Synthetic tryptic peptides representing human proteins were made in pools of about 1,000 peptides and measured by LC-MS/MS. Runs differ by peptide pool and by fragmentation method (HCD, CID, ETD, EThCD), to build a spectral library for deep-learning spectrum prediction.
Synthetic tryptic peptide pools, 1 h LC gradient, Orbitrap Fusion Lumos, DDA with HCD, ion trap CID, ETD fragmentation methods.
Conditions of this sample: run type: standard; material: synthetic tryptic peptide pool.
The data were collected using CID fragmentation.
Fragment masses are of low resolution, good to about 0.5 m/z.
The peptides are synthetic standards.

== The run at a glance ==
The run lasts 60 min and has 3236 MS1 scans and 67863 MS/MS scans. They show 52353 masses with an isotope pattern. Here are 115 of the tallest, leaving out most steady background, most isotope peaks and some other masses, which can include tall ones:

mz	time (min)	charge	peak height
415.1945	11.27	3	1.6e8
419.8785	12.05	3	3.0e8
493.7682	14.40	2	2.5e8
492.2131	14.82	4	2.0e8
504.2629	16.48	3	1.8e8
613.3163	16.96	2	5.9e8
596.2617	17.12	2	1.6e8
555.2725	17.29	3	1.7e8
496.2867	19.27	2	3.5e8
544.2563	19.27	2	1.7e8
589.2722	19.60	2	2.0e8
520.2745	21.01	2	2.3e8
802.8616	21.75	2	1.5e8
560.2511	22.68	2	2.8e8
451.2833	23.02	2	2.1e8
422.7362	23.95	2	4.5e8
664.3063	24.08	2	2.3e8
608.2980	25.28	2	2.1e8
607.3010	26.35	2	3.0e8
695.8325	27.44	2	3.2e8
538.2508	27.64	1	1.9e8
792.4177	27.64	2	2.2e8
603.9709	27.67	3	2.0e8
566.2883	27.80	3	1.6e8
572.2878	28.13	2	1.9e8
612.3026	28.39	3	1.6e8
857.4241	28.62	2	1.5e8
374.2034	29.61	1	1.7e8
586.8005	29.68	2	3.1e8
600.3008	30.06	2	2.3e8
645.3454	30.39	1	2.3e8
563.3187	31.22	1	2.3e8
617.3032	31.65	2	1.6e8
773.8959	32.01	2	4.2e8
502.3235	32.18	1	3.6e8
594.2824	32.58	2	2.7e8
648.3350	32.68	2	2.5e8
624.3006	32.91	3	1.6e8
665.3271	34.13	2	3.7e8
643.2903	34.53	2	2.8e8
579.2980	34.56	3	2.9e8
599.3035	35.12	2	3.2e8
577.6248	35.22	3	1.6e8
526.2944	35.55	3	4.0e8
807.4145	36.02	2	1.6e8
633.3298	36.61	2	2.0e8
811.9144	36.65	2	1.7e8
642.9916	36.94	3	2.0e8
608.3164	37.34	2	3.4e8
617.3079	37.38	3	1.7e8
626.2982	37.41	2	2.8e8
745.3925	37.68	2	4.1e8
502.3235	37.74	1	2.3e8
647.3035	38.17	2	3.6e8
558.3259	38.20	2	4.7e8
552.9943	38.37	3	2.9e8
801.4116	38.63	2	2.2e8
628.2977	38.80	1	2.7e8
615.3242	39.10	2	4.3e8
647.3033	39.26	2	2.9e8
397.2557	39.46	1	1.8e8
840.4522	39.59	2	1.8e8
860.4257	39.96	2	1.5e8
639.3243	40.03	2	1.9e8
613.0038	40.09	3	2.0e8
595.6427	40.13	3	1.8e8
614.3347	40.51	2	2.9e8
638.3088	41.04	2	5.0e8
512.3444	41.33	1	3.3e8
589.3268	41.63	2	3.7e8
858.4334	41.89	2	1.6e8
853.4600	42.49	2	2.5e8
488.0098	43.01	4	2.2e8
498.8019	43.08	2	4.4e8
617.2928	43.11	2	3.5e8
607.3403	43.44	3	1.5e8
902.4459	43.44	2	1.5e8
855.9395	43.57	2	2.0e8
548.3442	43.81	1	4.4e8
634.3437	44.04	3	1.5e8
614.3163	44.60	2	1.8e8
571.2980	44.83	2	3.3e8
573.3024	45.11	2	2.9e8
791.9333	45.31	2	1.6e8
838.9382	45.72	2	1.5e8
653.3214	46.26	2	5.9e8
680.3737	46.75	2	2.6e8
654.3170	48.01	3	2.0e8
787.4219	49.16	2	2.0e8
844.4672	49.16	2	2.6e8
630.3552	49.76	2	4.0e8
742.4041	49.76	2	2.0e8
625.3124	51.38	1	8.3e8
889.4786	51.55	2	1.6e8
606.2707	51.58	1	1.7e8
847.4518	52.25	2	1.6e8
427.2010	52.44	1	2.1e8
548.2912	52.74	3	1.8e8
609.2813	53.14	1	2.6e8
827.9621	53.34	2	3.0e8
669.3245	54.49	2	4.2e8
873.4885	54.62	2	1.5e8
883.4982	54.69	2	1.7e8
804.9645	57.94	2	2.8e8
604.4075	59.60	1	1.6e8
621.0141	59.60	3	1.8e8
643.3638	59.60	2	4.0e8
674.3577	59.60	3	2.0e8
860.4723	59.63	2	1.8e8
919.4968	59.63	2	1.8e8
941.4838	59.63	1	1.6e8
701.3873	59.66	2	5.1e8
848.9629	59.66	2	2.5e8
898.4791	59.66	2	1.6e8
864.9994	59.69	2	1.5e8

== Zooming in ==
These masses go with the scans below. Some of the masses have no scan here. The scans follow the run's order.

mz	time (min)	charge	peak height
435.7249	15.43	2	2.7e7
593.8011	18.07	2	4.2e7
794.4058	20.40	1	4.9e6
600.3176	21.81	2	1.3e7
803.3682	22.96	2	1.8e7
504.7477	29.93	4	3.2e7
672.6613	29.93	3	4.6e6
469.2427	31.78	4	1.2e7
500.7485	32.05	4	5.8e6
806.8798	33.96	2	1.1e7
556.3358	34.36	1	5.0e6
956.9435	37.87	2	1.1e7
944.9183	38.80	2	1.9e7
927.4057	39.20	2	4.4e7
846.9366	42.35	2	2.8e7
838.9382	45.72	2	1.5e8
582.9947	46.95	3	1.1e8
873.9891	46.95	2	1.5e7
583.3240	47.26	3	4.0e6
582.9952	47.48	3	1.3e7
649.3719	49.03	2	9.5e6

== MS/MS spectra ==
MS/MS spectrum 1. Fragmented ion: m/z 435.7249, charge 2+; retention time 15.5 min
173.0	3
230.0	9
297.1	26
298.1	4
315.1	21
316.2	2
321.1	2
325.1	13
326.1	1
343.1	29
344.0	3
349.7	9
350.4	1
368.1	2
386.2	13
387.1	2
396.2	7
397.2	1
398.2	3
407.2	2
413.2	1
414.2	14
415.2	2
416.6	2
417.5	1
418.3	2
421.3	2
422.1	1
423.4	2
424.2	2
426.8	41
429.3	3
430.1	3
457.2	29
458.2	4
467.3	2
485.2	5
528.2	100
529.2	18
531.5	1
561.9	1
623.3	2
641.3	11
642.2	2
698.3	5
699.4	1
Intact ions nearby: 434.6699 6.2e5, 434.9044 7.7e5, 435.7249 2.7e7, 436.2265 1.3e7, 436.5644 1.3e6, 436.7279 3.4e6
Fragment matches:
386.2	y4
457.2	y5
528.2	y6
343.1	b4
414.2	b5
485.2	b6
368.1	y4-H2O
325.1	b4-H2O
396.2	b5-H2O
315.1	a4
230.0	b3 or y3
349.7	y8++ or b8++
641.3	y7 or b7
426.8	precursor-H2O++
387.1	y4 13C
397.2	b5-H2O 13C
415.2	b5 13C
458.2	y5 13C
529.2	y6 13C
Possible sequences:
1) GDGIAARGPG, 0.99

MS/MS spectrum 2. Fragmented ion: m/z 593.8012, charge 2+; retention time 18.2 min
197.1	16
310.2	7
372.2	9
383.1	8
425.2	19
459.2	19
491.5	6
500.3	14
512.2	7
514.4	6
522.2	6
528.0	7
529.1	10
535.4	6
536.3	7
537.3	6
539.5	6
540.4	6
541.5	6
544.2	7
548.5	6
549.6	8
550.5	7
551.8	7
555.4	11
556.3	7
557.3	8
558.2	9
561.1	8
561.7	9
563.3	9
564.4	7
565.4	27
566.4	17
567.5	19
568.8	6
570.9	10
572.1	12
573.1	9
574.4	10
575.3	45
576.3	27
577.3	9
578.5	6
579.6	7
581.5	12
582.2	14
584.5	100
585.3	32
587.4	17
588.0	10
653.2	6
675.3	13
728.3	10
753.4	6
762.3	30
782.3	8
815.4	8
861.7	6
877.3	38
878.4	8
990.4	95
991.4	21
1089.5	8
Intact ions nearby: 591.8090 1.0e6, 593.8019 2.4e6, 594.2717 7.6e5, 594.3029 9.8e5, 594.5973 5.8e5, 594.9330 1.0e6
Fragment matches:
372.2	y3
459.2	y4
675.3	y6
762.3	y7
877.3	y8
990.4	y9
1089.5	y10
197.1	b2
310.2	b3
425.2	b4
512.2	b5
728.3	b7
815.4	b8
584.5	precursor-H2O++
878.4	y8 13C
991.4	y9 13C
Possible sequences:
1) PVLDSSESPQK, 0.99

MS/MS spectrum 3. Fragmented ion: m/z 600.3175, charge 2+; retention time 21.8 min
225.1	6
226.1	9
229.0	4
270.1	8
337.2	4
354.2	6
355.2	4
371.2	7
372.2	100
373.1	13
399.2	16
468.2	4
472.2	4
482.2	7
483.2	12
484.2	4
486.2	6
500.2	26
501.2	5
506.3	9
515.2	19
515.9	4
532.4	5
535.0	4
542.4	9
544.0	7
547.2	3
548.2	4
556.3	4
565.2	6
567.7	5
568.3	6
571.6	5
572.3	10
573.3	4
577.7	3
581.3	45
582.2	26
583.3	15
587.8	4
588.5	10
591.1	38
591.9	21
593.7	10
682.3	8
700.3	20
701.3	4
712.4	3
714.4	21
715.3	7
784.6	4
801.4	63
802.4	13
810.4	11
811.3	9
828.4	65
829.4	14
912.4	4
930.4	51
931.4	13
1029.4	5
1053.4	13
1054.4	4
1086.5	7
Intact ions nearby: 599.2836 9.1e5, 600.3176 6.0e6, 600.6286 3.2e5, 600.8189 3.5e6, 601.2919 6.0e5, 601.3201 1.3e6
Fragment matches:
372.2	y3
500.2	y4
714.4	y6
801.4	y7
930.4	y8
1029.4	y9
515.2	y9++
1086.5	y10
270.1	b3
399.2	b4
486.2	b5
700.3	b7
828.4	b8
1053.4	b10
354.2	y3-H2O
482.2	y4-H2O
483.2	y4-NH3
912.4	y8-H2O
506.3	y9-H2O++
468.2	b5-H2O
682.3	b7-H2O
810.4	b8-H2O
371.2	a4
591.1	precursor-H2O++
373.1	y3 13C
484.2	y4-NH3 13C
501.2	y4 13C
701.3	b7 13C
715.3	y6 13C
802.4	y7 13C
829.4	b8 13C
931.4	y8 13C
1054.4	b10 13C
Possible sequences:
1) LGVESDVQPQK, 0.99

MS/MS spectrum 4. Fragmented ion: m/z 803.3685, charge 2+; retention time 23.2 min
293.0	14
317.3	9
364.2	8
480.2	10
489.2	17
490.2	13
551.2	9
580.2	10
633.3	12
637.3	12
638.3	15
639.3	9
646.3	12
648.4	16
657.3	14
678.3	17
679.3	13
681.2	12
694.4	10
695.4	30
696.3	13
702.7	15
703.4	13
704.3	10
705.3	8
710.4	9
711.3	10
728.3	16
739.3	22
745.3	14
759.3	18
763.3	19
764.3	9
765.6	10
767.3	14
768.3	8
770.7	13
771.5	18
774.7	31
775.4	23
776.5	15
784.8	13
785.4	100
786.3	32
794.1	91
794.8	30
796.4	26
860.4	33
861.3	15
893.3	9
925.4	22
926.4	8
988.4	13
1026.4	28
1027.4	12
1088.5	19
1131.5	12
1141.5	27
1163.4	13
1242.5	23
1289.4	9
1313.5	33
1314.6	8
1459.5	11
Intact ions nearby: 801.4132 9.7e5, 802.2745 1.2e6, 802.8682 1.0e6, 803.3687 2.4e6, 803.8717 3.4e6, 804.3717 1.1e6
Fragment matches:
317.3	y3
480.2	y4
551.2	y5
638.3	y6
695.4	y7
796.4	y8
925.4	y9
1026.4	y10
1141.5	y11
1242.5	y12
1313.5	y13
657.3	y13++
293.0	b2
364.2	b3
580.2	b5
681.2	b6
1289.4	b12
1459.5	b14
678.3	y7-NH3
893.3	b8-H2O
794.1	precursor-H2O++
639.3	y6 13C
696.3	y7 13C
926.4	y9 13C
1027.4	y10 13C
1314.6	y13 13C
Possible sequences:
1) YEATDTETGSAYAVK, 0.99

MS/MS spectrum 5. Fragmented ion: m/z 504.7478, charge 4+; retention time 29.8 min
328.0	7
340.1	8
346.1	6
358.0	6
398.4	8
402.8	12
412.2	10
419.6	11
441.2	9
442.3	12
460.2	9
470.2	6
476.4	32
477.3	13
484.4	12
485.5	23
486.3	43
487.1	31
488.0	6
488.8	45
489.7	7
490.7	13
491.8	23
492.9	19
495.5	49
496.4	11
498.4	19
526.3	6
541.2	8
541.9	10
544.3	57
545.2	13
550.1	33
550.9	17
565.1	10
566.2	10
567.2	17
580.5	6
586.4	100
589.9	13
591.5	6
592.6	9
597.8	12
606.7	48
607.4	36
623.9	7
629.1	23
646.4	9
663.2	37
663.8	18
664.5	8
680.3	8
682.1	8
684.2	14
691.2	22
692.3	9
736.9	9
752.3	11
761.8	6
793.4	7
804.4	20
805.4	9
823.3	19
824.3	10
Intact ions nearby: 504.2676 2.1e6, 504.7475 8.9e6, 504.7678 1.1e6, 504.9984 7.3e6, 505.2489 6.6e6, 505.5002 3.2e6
Fragment matches:
544.3	y4
691.2	y5
346.1	y5++
804.4	y6
589.9	y9++
646.4	y10++
682.1	y11++
761.8	y12++
586.4	y14+++
550.1	b9++
606.7	b10++
663.2	b11++
736.9	b12++
526.3	y4-H2O
545.2	y4 13C
692.3	y5 13C
805.4	y6 13C
Possible sequences:
1) MKPHC(+57.02)AIC(+57.02)TLLM(+15.99)PYHK, 0.99

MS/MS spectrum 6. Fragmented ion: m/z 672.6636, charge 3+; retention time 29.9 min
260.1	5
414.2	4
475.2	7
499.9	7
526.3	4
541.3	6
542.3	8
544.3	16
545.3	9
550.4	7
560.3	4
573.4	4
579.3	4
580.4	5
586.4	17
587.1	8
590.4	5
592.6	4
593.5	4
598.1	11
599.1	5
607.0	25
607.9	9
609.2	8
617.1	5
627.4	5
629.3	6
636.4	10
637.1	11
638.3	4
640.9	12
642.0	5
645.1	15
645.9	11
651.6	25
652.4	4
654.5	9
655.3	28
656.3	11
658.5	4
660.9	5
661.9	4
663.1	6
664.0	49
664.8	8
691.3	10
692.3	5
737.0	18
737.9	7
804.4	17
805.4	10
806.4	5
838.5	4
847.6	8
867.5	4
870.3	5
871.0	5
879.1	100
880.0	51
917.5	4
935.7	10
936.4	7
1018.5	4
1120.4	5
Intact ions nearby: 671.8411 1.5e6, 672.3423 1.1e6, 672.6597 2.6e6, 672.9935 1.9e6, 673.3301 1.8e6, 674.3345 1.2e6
The same neutral mass as scan 5, at another charge and at about the same time. Shared peaks include scan 5's b9++, b10++, b12++, y4, y5, y6 and y14+++.
Fragment matches:
544.3	y4
691.3	y5
804.4	y6
917.5	y7
1018.5	y8
879.1	y14++
586.4	y14+++
260.1	b2
838.5	b7
499.9	b8++
550.4	b9++
607.0	b10++
737.0	b12++
935.7	b15++
526.3	y4-H2O
636.4	b5-H2O
598.1	b10-H2O++ or b10-NH3++
637.1	b5-NH3 or y10-H2O++
654.5	b11-H2O++ or b5
692.3	y5 13C
805.4	y6 13C
Possible sequences:
1) MKPHC(+57.02)AIC(+57.02)TLLM(+15.99)PYHK, 0.99

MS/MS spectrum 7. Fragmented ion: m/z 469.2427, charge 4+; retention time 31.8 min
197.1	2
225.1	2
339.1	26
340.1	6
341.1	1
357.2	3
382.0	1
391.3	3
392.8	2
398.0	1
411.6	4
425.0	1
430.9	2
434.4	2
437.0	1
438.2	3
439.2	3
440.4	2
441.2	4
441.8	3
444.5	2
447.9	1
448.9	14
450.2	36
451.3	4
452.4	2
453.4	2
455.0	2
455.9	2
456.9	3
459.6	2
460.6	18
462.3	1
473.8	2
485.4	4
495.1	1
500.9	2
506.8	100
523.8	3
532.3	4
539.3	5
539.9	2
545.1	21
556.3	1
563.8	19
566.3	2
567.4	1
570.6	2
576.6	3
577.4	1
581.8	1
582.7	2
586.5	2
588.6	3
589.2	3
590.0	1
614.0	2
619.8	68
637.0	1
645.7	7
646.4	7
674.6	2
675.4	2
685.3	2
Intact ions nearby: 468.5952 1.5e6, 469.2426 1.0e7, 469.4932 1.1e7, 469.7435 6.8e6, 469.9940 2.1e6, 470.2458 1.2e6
Fragment matches:
506.8	y9++
563.8	y10++
Possible sequences:
1) GHVVLNKNMPFTSGNMK, 0.75

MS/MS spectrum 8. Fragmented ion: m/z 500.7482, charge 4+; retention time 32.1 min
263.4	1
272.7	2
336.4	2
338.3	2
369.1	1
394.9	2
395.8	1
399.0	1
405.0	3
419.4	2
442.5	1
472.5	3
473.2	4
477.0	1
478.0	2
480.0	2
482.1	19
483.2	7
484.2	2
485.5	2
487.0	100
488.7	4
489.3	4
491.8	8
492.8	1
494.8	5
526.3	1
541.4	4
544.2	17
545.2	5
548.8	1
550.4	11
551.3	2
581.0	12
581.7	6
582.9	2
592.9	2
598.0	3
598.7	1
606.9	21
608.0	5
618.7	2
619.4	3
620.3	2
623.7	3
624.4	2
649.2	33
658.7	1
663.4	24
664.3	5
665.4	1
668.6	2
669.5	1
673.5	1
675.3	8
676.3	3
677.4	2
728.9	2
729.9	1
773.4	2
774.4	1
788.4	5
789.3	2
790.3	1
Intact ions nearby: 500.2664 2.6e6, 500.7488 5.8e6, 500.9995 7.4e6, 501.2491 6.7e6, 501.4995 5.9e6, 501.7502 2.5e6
Relative to scan 5, the neutral mass is about 16.00 Da lighter. The peaks in common include scan 5's b9++, b10++, b11++ and y4. Moved by the same mass, divided by the ion's charge: scan 5's b12++ to 728.9, y5 to 675.3, y6 to 788.4, y14+++ to 581.0.
Fragment matches:
544.2	y4
675.3	y5
788.4	y6
581.0	y14+++
550.4	b9++
606.9	b10++
663.4	b11++
728.9	b12++
545.2	y4 13C
676.3	y5 13C
789.3	y6 13C
Possible sequences:
1) MKPHC(+57.02)AIC(+57.02)TLLMPYHK, 0.99

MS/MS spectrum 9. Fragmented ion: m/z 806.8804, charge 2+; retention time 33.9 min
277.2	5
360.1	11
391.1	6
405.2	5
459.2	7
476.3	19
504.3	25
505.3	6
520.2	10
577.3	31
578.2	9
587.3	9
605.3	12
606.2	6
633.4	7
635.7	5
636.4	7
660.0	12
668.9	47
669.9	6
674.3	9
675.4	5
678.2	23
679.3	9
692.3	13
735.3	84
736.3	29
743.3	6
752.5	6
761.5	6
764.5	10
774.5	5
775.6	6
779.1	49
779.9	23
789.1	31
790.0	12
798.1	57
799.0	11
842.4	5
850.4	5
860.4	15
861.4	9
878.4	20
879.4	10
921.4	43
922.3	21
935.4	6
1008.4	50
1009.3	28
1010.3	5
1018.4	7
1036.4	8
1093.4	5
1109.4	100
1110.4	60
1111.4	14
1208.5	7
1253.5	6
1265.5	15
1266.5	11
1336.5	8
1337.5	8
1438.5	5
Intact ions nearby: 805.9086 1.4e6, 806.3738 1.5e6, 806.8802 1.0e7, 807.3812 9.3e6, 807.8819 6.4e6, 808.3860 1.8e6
Fragment matches:
360.1	y3
520.2	y4
577.3	y5
678.2	y6
735.3	y7
921.4	y8
1008.4	y9
1109.4	y10
1208.5	y11
1265.5	y12
633.4	y12++
1336.5	y13
668.9	y13++
277.2	b2
405.2	b4
504.3	b5
605.3	b6
692.3	b7
878.4	b8
935.4	b9
1036.4	b10
1093.4	b11
1253.5	b12
1438.5	b14
660.0	y13-H2O++
587.3	b6-H2O
674.3	b7-H2O
860.4	b8-H2O
1018.4	b10-H2O
476.3	a5
850.4	a8
798.1	precursor-H2O++
505.3	b5 13C
578.2	y5 13C
606.2	b6 13C
675.4	b7-H2O 13C
679.3	y6 13C
736.3	y7 13C
861.4	b8-H2O 13C
879.4	b8 13C
922.3	y8 13C
1009.3	y9 13C
1110.4	y10 13C
1266.5	y12 13C
1337.5	y13 13C
Possible sequences:
1) YLAGVTSWGTGC(+57.02)GQR, 0.99

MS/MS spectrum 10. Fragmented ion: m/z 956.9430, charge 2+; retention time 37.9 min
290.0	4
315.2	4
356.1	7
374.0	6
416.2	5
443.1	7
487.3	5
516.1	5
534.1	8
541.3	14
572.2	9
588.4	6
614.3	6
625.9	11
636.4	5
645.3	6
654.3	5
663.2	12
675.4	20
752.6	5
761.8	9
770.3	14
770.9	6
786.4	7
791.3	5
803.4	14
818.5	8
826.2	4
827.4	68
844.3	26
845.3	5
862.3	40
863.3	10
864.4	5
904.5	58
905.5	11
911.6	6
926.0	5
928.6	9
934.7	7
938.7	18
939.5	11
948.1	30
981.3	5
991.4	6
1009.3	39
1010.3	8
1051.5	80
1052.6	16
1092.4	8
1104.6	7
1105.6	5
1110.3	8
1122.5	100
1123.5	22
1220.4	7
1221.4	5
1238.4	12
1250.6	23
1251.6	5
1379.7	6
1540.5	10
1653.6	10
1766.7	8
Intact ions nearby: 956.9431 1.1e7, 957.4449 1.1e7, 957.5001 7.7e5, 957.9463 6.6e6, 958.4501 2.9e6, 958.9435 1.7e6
Fragment matches:
487.3	y4
588.4	y5
675.4	y6
803.4	y7
904.5	y8
1051.5	y9
1122.5	y10
1250.6	y11
625.9	y11++
1379.7	y12
770.3	y13++
374.0	b3
534.1	b4
791.3	b6
862.3	b7
1009.3	b8
1110.3	b9
1238.4	b10
1540.5	b13
1653.6	b14
827.4	b14++
1766.7	b15
786.4	y7-NH3
1104.6	y10-H2O
356.1	b3-H2O
516.1	b4-H2O
844.3	b7-H2O
991.4	b8-H2O
1092.4	b9-H2O
1220.4	b10-H2O
818.5	b14-H2O++
981.3	a8
663.2	b5 or b11++
948.1	precursor-H2O++
863.3	b7 13C
905.5	y8 13C
1010.3	b8 13C
1052.6	y9 13C
1123.5	y10 13C
1251.6	y11 13C
Possible sequences:
1) C(+39.99)TEC(+57.02)EKAFTQSTNLIK, 0.60

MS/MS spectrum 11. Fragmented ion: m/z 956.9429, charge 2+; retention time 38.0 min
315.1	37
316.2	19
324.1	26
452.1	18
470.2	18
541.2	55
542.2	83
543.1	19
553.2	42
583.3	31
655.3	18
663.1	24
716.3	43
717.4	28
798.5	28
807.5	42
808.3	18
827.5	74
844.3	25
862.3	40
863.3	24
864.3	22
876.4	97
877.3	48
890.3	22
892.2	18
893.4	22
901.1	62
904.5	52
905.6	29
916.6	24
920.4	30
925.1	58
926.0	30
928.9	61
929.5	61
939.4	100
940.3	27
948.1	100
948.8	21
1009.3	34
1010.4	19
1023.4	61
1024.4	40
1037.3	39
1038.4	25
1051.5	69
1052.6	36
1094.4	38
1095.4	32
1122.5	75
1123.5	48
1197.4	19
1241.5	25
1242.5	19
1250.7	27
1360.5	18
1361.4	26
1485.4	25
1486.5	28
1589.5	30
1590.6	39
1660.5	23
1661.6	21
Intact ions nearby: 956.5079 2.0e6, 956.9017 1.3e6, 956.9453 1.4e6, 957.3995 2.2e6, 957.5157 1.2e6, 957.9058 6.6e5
Fragment matches:
904.5	y8
1051.5	y9
1122.5	y10
1250.7	y11
663.1	b5
862.3	b7
1009.3	b8
827.5	b14++
470.2	y4-NH3
844.3	b7-H2O
948.1	precursor-H2O++
863.3	b7 13C
905.6	y8 13C
1010.4	b8 13C
1052.6	y9 13C
1123.5	y10 13C
Possible sequences:
1) C(+39.99)TEC(+57.02)EKAFTQSTNLIK, 0.25

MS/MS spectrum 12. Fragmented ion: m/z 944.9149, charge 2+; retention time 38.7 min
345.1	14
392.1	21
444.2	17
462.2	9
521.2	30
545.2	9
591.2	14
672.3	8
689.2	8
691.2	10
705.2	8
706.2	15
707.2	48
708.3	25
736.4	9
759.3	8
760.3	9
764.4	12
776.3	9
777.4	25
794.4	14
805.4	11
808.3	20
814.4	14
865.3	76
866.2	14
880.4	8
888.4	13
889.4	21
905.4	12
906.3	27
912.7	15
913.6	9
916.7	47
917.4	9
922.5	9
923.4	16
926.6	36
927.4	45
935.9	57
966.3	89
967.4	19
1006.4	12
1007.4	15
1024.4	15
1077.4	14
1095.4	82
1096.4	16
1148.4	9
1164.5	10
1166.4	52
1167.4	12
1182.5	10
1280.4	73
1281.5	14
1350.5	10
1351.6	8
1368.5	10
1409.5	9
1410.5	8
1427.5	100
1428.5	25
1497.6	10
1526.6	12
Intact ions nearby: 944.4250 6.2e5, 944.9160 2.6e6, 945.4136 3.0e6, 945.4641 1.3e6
Fragment matches:
392.1	y3
521.2	y4
707.2	y5
808.3	y6
865.3	y7
966.3	y8
1095.4	y9
1166.4	y10
1280.4	y11
1427.5	y12
1526.6	y13
814.4	y14++
462.2	b4
794.4	b7
923.4	b8
1024.4	b9
1182.5	b11
1368.5	b12
1497.6	b13
689.2	y5-H2O
1077.4	y9-H2O
1148.4	y10-H2O
1409.5	y12-H2O
345.1	b3-H2O
444.2	b4-H2O
591.2	b5-H2O
705.2	b6-H2O
706.2	b6-NH3
776.3	b7-H2O
777.4	b7-NH3
905.4	b8-H2O
906.3	b8-NH3
1006.4	b9-H2O
1007.4	b9-NH3
1164.5	b11-H2O
1350.5	b12-H2O
935.9	precursor-H2O++
708.3	y5 13C
866.2	y7 13C
967.4	y8 13C
1096.4	y9 13C
1167.4	y10 13C
1281.5	y11 13C
1428.5	y12 13C
Possible sequences:
1) FNTVFNAETGTWEC(+57.02)GR, 0.99

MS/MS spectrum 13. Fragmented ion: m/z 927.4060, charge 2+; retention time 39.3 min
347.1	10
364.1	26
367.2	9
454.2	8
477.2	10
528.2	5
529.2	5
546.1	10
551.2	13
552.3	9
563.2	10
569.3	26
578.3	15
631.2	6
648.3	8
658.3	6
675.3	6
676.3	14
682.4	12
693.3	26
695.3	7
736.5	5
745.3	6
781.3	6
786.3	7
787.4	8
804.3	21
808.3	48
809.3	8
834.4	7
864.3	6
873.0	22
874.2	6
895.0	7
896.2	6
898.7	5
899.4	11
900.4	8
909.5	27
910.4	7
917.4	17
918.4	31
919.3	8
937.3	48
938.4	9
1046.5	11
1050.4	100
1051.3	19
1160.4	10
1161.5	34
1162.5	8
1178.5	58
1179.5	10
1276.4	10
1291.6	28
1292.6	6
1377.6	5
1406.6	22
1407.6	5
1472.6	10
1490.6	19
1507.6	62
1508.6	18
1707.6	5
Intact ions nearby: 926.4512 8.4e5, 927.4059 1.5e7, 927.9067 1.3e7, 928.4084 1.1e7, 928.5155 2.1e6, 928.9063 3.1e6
Fragment matches:
364.1	y3
477.2	y4
578.3	y5
693.3	y6
808.3	y7
937.3	y8
1050.4	y9
1178.5	y10
1291.6	y11
1406.6	y12
1507.6	y13
834.4	y14++
347.1	b2
563.2	b4
676.3	b5
804.3	b6
917.4	b7
1046.5	b8
1161.5	b9
1276.4	b10
1377.6	b11
1490.6	b12
1707.6	b14
675.3	y6-H2O
745.3	y13-H2O++
546.1	b4-NH3
658.3	b5-H2O
786.3	b6-H2O
787.4	b6-NH3
899.4	b7-H2O
1472.6	b12-H2O
648.3	a5
918.4	precursor-H2O++
809.3	y7 13C
938.4	y8 13C
1051.3	y9 13C
1162.5	b9 13C
1179.5	y10 13C
1292.6	y11 13C
1407.6	y12 13C
1508.6	y13 13C
Possible sequences:
1) WC(+57.02)TDLQLEDDTIGC(+57.02)K, 0.99

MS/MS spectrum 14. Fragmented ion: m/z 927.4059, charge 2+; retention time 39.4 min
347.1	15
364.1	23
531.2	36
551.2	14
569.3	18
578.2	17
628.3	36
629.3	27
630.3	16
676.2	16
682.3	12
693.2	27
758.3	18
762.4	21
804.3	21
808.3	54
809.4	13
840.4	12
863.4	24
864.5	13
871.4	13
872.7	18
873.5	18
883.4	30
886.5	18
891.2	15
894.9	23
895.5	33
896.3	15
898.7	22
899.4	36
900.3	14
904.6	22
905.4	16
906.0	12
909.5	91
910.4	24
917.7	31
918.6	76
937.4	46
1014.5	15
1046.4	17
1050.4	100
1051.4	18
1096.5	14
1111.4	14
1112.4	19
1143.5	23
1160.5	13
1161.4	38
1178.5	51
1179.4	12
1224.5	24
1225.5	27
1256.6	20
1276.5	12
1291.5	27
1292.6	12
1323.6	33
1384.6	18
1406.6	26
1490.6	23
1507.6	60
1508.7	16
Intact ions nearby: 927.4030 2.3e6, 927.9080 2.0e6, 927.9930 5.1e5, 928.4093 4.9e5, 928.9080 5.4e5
The same precursor as scan 13 and at about the same time. Shared peaks include scan 13's y6, y7, y8, y9, y10, y11, y12 and y13.
Fragment matches:
364.1	y3
578.2	y5
693.2	y6
808.3	y7
937.4	y8
1050.4	y9
1178.5	y10
1291.5	y11
1406.6	y12
1507.6	y13
347.1	b2
676.2	b5
804.3	b6
1046.4	b8
1161.4	b9
1276.5	b10
1490.6	b12
1160.5	y10-H2O
899.4	b7-H2O
1143.5	b9-H2O
918.6	precursor-H2O++
809.4	y7 13C
1051.4	y9 13C
1179.4	y10 13C
1292.6	y11 13C
1508.7	y13 13C
Possible sequences:
1) WC(+57.02)TDLQLEDDTIGC(+57.02)K, 0.99

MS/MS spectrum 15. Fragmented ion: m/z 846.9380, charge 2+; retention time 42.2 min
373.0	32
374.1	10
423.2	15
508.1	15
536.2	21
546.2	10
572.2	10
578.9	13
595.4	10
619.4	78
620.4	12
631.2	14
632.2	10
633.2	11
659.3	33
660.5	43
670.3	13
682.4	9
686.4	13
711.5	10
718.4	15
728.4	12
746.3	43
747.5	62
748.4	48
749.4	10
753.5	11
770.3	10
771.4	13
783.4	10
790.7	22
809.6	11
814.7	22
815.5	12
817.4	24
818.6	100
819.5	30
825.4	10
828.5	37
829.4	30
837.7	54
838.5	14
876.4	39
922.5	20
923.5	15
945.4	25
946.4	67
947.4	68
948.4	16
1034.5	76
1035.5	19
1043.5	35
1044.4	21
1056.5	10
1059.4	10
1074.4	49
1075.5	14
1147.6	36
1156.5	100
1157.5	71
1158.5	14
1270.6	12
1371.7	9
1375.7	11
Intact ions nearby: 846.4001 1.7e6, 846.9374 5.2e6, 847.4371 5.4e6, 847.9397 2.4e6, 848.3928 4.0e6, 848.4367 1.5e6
Fragment matches:
423.2	y3
619.4	y5
876.4	y7
947.4	y8
1034.5	y9
1147.6	y10
1375.7	y12
546.2	b5
659.3	b6
746.3	b7
817.4	b8
945.4	b9
1074.4	b10
1270.6	b12
1371.7	b13
728.4	b7-H2O
1056.5	b10-H2O
631.2	a6 or y11++
837.7	precursor-H2O++
620.4	y5 13C
948.4	y8 13C
1035.5	y9 13C
1075.5	b10 13C
Possible sequences:
1) M(+15.99)AVDLLSAQEPVTFR, 0.99

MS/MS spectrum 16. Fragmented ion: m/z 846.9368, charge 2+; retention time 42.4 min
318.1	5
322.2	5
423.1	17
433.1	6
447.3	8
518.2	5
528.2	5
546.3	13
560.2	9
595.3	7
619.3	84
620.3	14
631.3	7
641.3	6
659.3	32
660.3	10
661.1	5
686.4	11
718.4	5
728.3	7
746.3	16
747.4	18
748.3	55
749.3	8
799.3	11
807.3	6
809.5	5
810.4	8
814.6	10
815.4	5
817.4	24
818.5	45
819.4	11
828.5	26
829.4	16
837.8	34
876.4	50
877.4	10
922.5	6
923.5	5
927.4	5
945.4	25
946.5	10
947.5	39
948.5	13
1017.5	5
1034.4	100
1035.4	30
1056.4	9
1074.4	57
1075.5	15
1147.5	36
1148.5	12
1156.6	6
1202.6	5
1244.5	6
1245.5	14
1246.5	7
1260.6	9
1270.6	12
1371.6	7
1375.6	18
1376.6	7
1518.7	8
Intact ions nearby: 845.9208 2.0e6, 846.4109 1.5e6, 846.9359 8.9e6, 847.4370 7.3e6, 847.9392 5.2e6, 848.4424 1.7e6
Same precursor as scan 15 and at about the same time. Shared peaks include scan 15's b13, y3, y5, y7, y8, y9, y10 and y12.
Fragment matches:
322.2	y2
423.1	y3
619.3	y5
748.3	y6
876.4	y7
947.5	y8
1034.4	y9
1147.5	y10
1260.6	y11
1375.6	y12
318.1	b3
433.1	b4
546.3	b5
659.3	b6
746.3	b7
817.4	b8
945.4	b9
1074.4	b10
1270.6	b12
1371.6	b13
1518.7	b14
1017.5	y9-NH3
528.2	b5-H2O
641.3	b6-H2O
728.3	b7-H2O
799.3	b8-H2O
927.4	b9-H2O
1056.4	b10-H2O
518.2	a5
631.3	a6
718.4	a7
837.8	precursor-H2O++
620.3	y5 13C
660.3	b6 13C
749.3	y6 13C
877.4	y7 13C
946.5	b9 13C
948.5	y8 13C
1035.4	y9 13C
1075.5	b10 13C
1148.5	y10 13C
1376.6	y12 13C
Possible sequences:
1) M(+15.99)AVDLLSAQEPVTFR, 0.99

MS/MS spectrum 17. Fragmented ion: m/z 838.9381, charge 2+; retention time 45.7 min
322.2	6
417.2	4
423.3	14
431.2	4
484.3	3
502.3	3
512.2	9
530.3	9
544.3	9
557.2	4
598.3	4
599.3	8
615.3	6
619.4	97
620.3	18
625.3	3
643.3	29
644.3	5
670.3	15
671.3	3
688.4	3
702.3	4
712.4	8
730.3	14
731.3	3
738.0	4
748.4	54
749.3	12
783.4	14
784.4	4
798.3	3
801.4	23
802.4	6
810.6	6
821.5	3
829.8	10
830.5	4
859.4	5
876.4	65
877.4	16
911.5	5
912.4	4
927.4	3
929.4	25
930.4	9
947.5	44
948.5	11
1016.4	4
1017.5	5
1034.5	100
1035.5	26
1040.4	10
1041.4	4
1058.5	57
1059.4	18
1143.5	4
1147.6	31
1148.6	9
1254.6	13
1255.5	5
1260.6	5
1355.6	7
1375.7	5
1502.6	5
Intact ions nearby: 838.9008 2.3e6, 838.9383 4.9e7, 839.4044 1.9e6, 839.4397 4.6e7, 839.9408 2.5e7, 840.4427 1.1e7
Compared with scan 16, the neutral mass is about 16.00 Da lighter. The peaks in common include that scan's y5, y6, y7, y8, y9, y10, y11 and y12. Moved by the same mass: that scan's b4 to 417.2, b5 to 530.3, b6 to 643.3, b7 to 730.3, b8 to 801.4.
Fragment matches:
322.2	y2
423.3	y3
619.4	y5
748.4	y6
876.4	y7
947.5	y8
1034.5	y9
1147.6	y10
1260.6	y11
1375.7	y12
688.4	y12++
738.0	y13++
417.2	b4
530.3	b5
643.3	b6
730.3	b7
801.4	b8
929.4	b9
1058.5	b10
1254.6	b12
1355.6	b13
1502.6	b14
859.4	y7-NH3
1016.4	y9-H2O
1017.5	y9-NH3
512.2	b5-H2O
625.3	b6-H2O
712.4	b7-H2O
783.4	b8-H2O
911.5	b9-H2O
1040.4	b10-H2O
502.3	a5
615.3	a6
702.3	a7
829.8	precursor-H2O++
620.3	y5 13C
644.3	b6 13C
749.3	y6 13C
802.4	b8 13C
877.4	y7 13C
948.5	y8 13C
1035.5	y9 13C
1059.4	b10 13C
1148.6	y10 13C
1255.5	b12 13C
Possible sequences:
1) MAVDLLSAQEPVTFR, 0.99

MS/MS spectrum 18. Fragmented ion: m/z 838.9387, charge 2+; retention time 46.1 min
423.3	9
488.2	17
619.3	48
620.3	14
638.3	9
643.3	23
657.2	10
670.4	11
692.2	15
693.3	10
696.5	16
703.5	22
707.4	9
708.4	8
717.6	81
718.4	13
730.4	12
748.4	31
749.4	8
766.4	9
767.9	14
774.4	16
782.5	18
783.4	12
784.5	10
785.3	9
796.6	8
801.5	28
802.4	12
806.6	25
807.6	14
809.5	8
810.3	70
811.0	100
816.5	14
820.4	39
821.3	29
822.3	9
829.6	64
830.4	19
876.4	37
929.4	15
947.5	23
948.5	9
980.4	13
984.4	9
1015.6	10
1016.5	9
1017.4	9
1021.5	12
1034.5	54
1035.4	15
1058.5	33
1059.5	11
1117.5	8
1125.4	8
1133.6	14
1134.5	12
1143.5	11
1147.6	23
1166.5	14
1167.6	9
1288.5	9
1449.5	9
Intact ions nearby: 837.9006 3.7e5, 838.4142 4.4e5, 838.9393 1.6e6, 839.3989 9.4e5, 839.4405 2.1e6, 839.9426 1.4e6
Same precursor as scan 17 and at about the same time. Shared peaks include that scan's b10, y3, y5, y6, y7, y8, y9 and y10.
Fragment matches:
423.3	y3
619.3	y5
748.4	y6
876.4	y7
947.5	y8
1034.5	y9
1147.6	y10
643.3	b6
730.4	b7
801.5	b8
929.4	b9
1058.5	b10
1017.4	y9-NH3
829.6	precursor-H2O++
620.3	y5 13C
749.4	y6 13C
802.4	b8 13C
948.5	y8 13C
1035.4	y9 13C
1059.5	b10 13C
Possible sequences:
1) MAVDLLSAQEPVTFR, 0.99

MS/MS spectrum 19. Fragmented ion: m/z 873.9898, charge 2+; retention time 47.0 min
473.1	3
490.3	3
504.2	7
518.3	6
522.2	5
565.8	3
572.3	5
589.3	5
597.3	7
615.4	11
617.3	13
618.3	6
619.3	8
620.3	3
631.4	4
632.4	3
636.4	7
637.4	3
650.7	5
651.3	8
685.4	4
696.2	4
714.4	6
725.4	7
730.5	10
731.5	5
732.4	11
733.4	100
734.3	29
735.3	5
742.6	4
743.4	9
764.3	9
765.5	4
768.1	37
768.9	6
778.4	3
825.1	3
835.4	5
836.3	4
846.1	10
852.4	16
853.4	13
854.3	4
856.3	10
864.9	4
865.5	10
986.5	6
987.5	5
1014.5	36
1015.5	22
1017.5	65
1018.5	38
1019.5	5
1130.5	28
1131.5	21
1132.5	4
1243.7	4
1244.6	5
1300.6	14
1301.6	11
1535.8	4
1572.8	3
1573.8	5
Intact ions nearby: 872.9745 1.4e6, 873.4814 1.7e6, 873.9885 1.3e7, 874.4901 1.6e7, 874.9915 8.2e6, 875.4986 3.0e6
Fragment matches:
522.2	y4
636.4	y5
733.4	y6
1017.5	y8
1130.5	y9
565.8	y9++
1243.7	y10
1300.6	y11
732.4	y12++
768.1	y13++
617.3	b6
730.5	b7
1014.5	b9
1572.8	b14
619.3	y5-NH3
852.4	y7-H2O
589.3	a6
986.5	a9
620.3	y5-NH3 13C
637.4	y5 13C
731.5	b7 13C
734.3	y6 13C
1015.5	b9 13C
1018.5	y8 13C
1131.5	y9 13C
1301.6	y11 13C
Possible sequences:
1) VIAYGLLFHPNAYLR, 0.99

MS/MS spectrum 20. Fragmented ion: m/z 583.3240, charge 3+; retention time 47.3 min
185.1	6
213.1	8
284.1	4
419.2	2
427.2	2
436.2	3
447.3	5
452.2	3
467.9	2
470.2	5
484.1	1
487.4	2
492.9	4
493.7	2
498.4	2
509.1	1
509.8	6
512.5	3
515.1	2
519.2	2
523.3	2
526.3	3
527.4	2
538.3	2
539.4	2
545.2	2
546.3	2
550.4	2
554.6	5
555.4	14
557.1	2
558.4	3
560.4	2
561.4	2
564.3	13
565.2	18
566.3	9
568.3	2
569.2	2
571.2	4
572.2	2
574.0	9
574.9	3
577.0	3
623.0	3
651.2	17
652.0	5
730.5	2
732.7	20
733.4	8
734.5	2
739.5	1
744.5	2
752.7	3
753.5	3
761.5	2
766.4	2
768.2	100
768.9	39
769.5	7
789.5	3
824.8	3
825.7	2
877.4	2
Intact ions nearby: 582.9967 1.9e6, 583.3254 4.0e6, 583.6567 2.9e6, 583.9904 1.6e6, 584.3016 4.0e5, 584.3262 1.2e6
Fragment matches:
436.2	y7++
509.8	y8++
623.0	y10++
651.2	y11++
732.7	y12++
768.2	y13++
213.1	b2
284.1	b3
447.3	b4
730.5	b7
185.1	a2
Possible sequences:
1) VIAYGLLFHPN(+0.98)AYLR, 0.30

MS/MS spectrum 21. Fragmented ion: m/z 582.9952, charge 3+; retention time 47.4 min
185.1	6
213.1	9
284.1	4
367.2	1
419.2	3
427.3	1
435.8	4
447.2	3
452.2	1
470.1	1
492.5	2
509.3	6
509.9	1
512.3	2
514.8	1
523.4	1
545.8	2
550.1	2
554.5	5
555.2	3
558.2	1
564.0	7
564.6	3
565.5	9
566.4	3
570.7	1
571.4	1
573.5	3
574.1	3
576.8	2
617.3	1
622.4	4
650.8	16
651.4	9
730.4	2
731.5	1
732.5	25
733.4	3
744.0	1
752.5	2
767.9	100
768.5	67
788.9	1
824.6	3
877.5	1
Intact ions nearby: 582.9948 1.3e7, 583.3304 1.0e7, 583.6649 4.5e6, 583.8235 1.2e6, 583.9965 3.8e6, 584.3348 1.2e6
Same neutral mass as scan 19, in a different charge state and at about the same time. Recurring here: scan 19's y9++, y12++ and y13++.
Fragment matches:
435.8	y7++
509.3	y8++
565.5	y9++
622.4	y10++
650.8	y11++
732.5	y12++
767.9	y13++
824.6	y14++
550.1	y14+++
213.1	b2
284.1	b3
447.2	b4
185.1	a2
419.2	a4
Possible sequences:
1) VIAYGLLFHPNAYLR, 0.99

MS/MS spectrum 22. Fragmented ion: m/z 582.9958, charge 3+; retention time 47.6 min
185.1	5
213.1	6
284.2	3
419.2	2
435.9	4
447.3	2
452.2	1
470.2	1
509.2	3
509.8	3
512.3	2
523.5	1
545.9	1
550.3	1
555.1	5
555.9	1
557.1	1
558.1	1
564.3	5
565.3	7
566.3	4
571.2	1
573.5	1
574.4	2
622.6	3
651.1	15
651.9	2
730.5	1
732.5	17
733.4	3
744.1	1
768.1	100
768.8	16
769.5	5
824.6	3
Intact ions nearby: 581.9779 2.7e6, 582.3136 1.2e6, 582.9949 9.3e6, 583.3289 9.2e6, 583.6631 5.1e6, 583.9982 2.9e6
Same precursor as scan 21 and at about the same time. Recurring here: scan 21's b4, y7++, y8++, y10++, y11++, y12++, y13++ and y14++.
Fragment matches:
435.9	y7++
509.2	y8++
622.6	y10++
651.1	y11++
732.5	y12++
768.1	y13++
824.6	y14++
213.1	b2
284.2	b3
447.3	b4
185.1	a2
Possible sequences:
1) VIAYGLLFHPNAYLR, 0.99

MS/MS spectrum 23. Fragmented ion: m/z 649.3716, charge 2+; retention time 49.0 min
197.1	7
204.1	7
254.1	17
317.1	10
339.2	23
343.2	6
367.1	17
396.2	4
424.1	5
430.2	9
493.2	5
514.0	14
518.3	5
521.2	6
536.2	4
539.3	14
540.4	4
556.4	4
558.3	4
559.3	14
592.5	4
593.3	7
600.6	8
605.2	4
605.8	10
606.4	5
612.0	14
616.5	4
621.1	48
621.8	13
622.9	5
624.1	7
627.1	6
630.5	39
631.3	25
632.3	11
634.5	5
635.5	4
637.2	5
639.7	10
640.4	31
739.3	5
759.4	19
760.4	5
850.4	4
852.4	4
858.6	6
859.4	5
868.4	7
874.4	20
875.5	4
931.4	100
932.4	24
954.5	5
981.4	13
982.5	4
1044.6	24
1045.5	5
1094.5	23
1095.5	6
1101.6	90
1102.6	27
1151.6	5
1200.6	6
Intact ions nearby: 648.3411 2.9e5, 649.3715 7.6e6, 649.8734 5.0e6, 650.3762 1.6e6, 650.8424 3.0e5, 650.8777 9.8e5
Fragment matches:
204.1	y2
317.1	y3
559.3	y5
931.4	y8
1044.6	y9
1200.6	y10
254.1	b2
367.1	b3
739.3	b6
981.4	b8
1094.5	b9
1151.6	b10
339.2	a3
640.4	precursor-H2O++
932.4	y8 13C
982.5	b8 13C
1045.5	y9 13C
1095.5	b9 13C
Possible sequences:
1) PRIVC(+57.02)LNQLGK, 0.95

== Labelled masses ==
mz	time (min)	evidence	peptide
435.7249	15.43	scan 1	GDGIAARGPG
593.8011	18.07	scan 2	PVLDSSESPQK
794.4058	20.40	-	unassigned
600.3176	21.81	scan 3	LGVESDVQPQK
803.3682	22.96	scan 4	YEATDTETGSAYAVK
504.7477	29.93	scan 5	MKPHC(+57.02)AIC(+57.02)TLLM(+15.99)PYHK
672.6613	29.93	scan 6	MKPHC(+57.02)AIC(+57.02)TLLM(+15.99)PYHK
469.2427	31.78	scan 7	GHVVLNKNMPFTSGNMK (uncertain)
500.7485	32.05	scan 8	MKPHC(+57.02)AIC(+57.02)TLLMPYHK
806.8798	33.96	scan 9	YLAGVTSWGTGC(+57.02)GQR
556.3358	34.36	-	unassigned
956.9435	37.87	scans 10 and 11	C(+39.99)TEC(+57.02)EKAFTQSTNLIK (uncertain)
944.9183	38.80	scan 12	FNTVFNAETGTWEC(+57.02)GR
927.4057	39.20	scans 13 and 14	WC(+57.02)TDLQLEDDTIGC(+57.02)K
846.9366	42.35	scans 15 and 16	M(+15.99)AVDLLSAQEPVTFR
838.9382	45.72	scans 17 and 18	MAVDLLSAQEPVTFR
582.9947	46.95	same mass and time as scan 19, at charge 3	VIAYGLLFHPNAYLR
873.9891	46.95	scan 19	VIAYGLLFHPNAYLR
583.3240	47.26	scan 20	VIAYGLLFHPN(+0.98)AYLR (only a guess)
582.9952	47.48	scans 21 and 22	VIAYGLLFHPNAYLR
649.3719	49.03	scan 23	PRIVC(+57.02)LNQLGK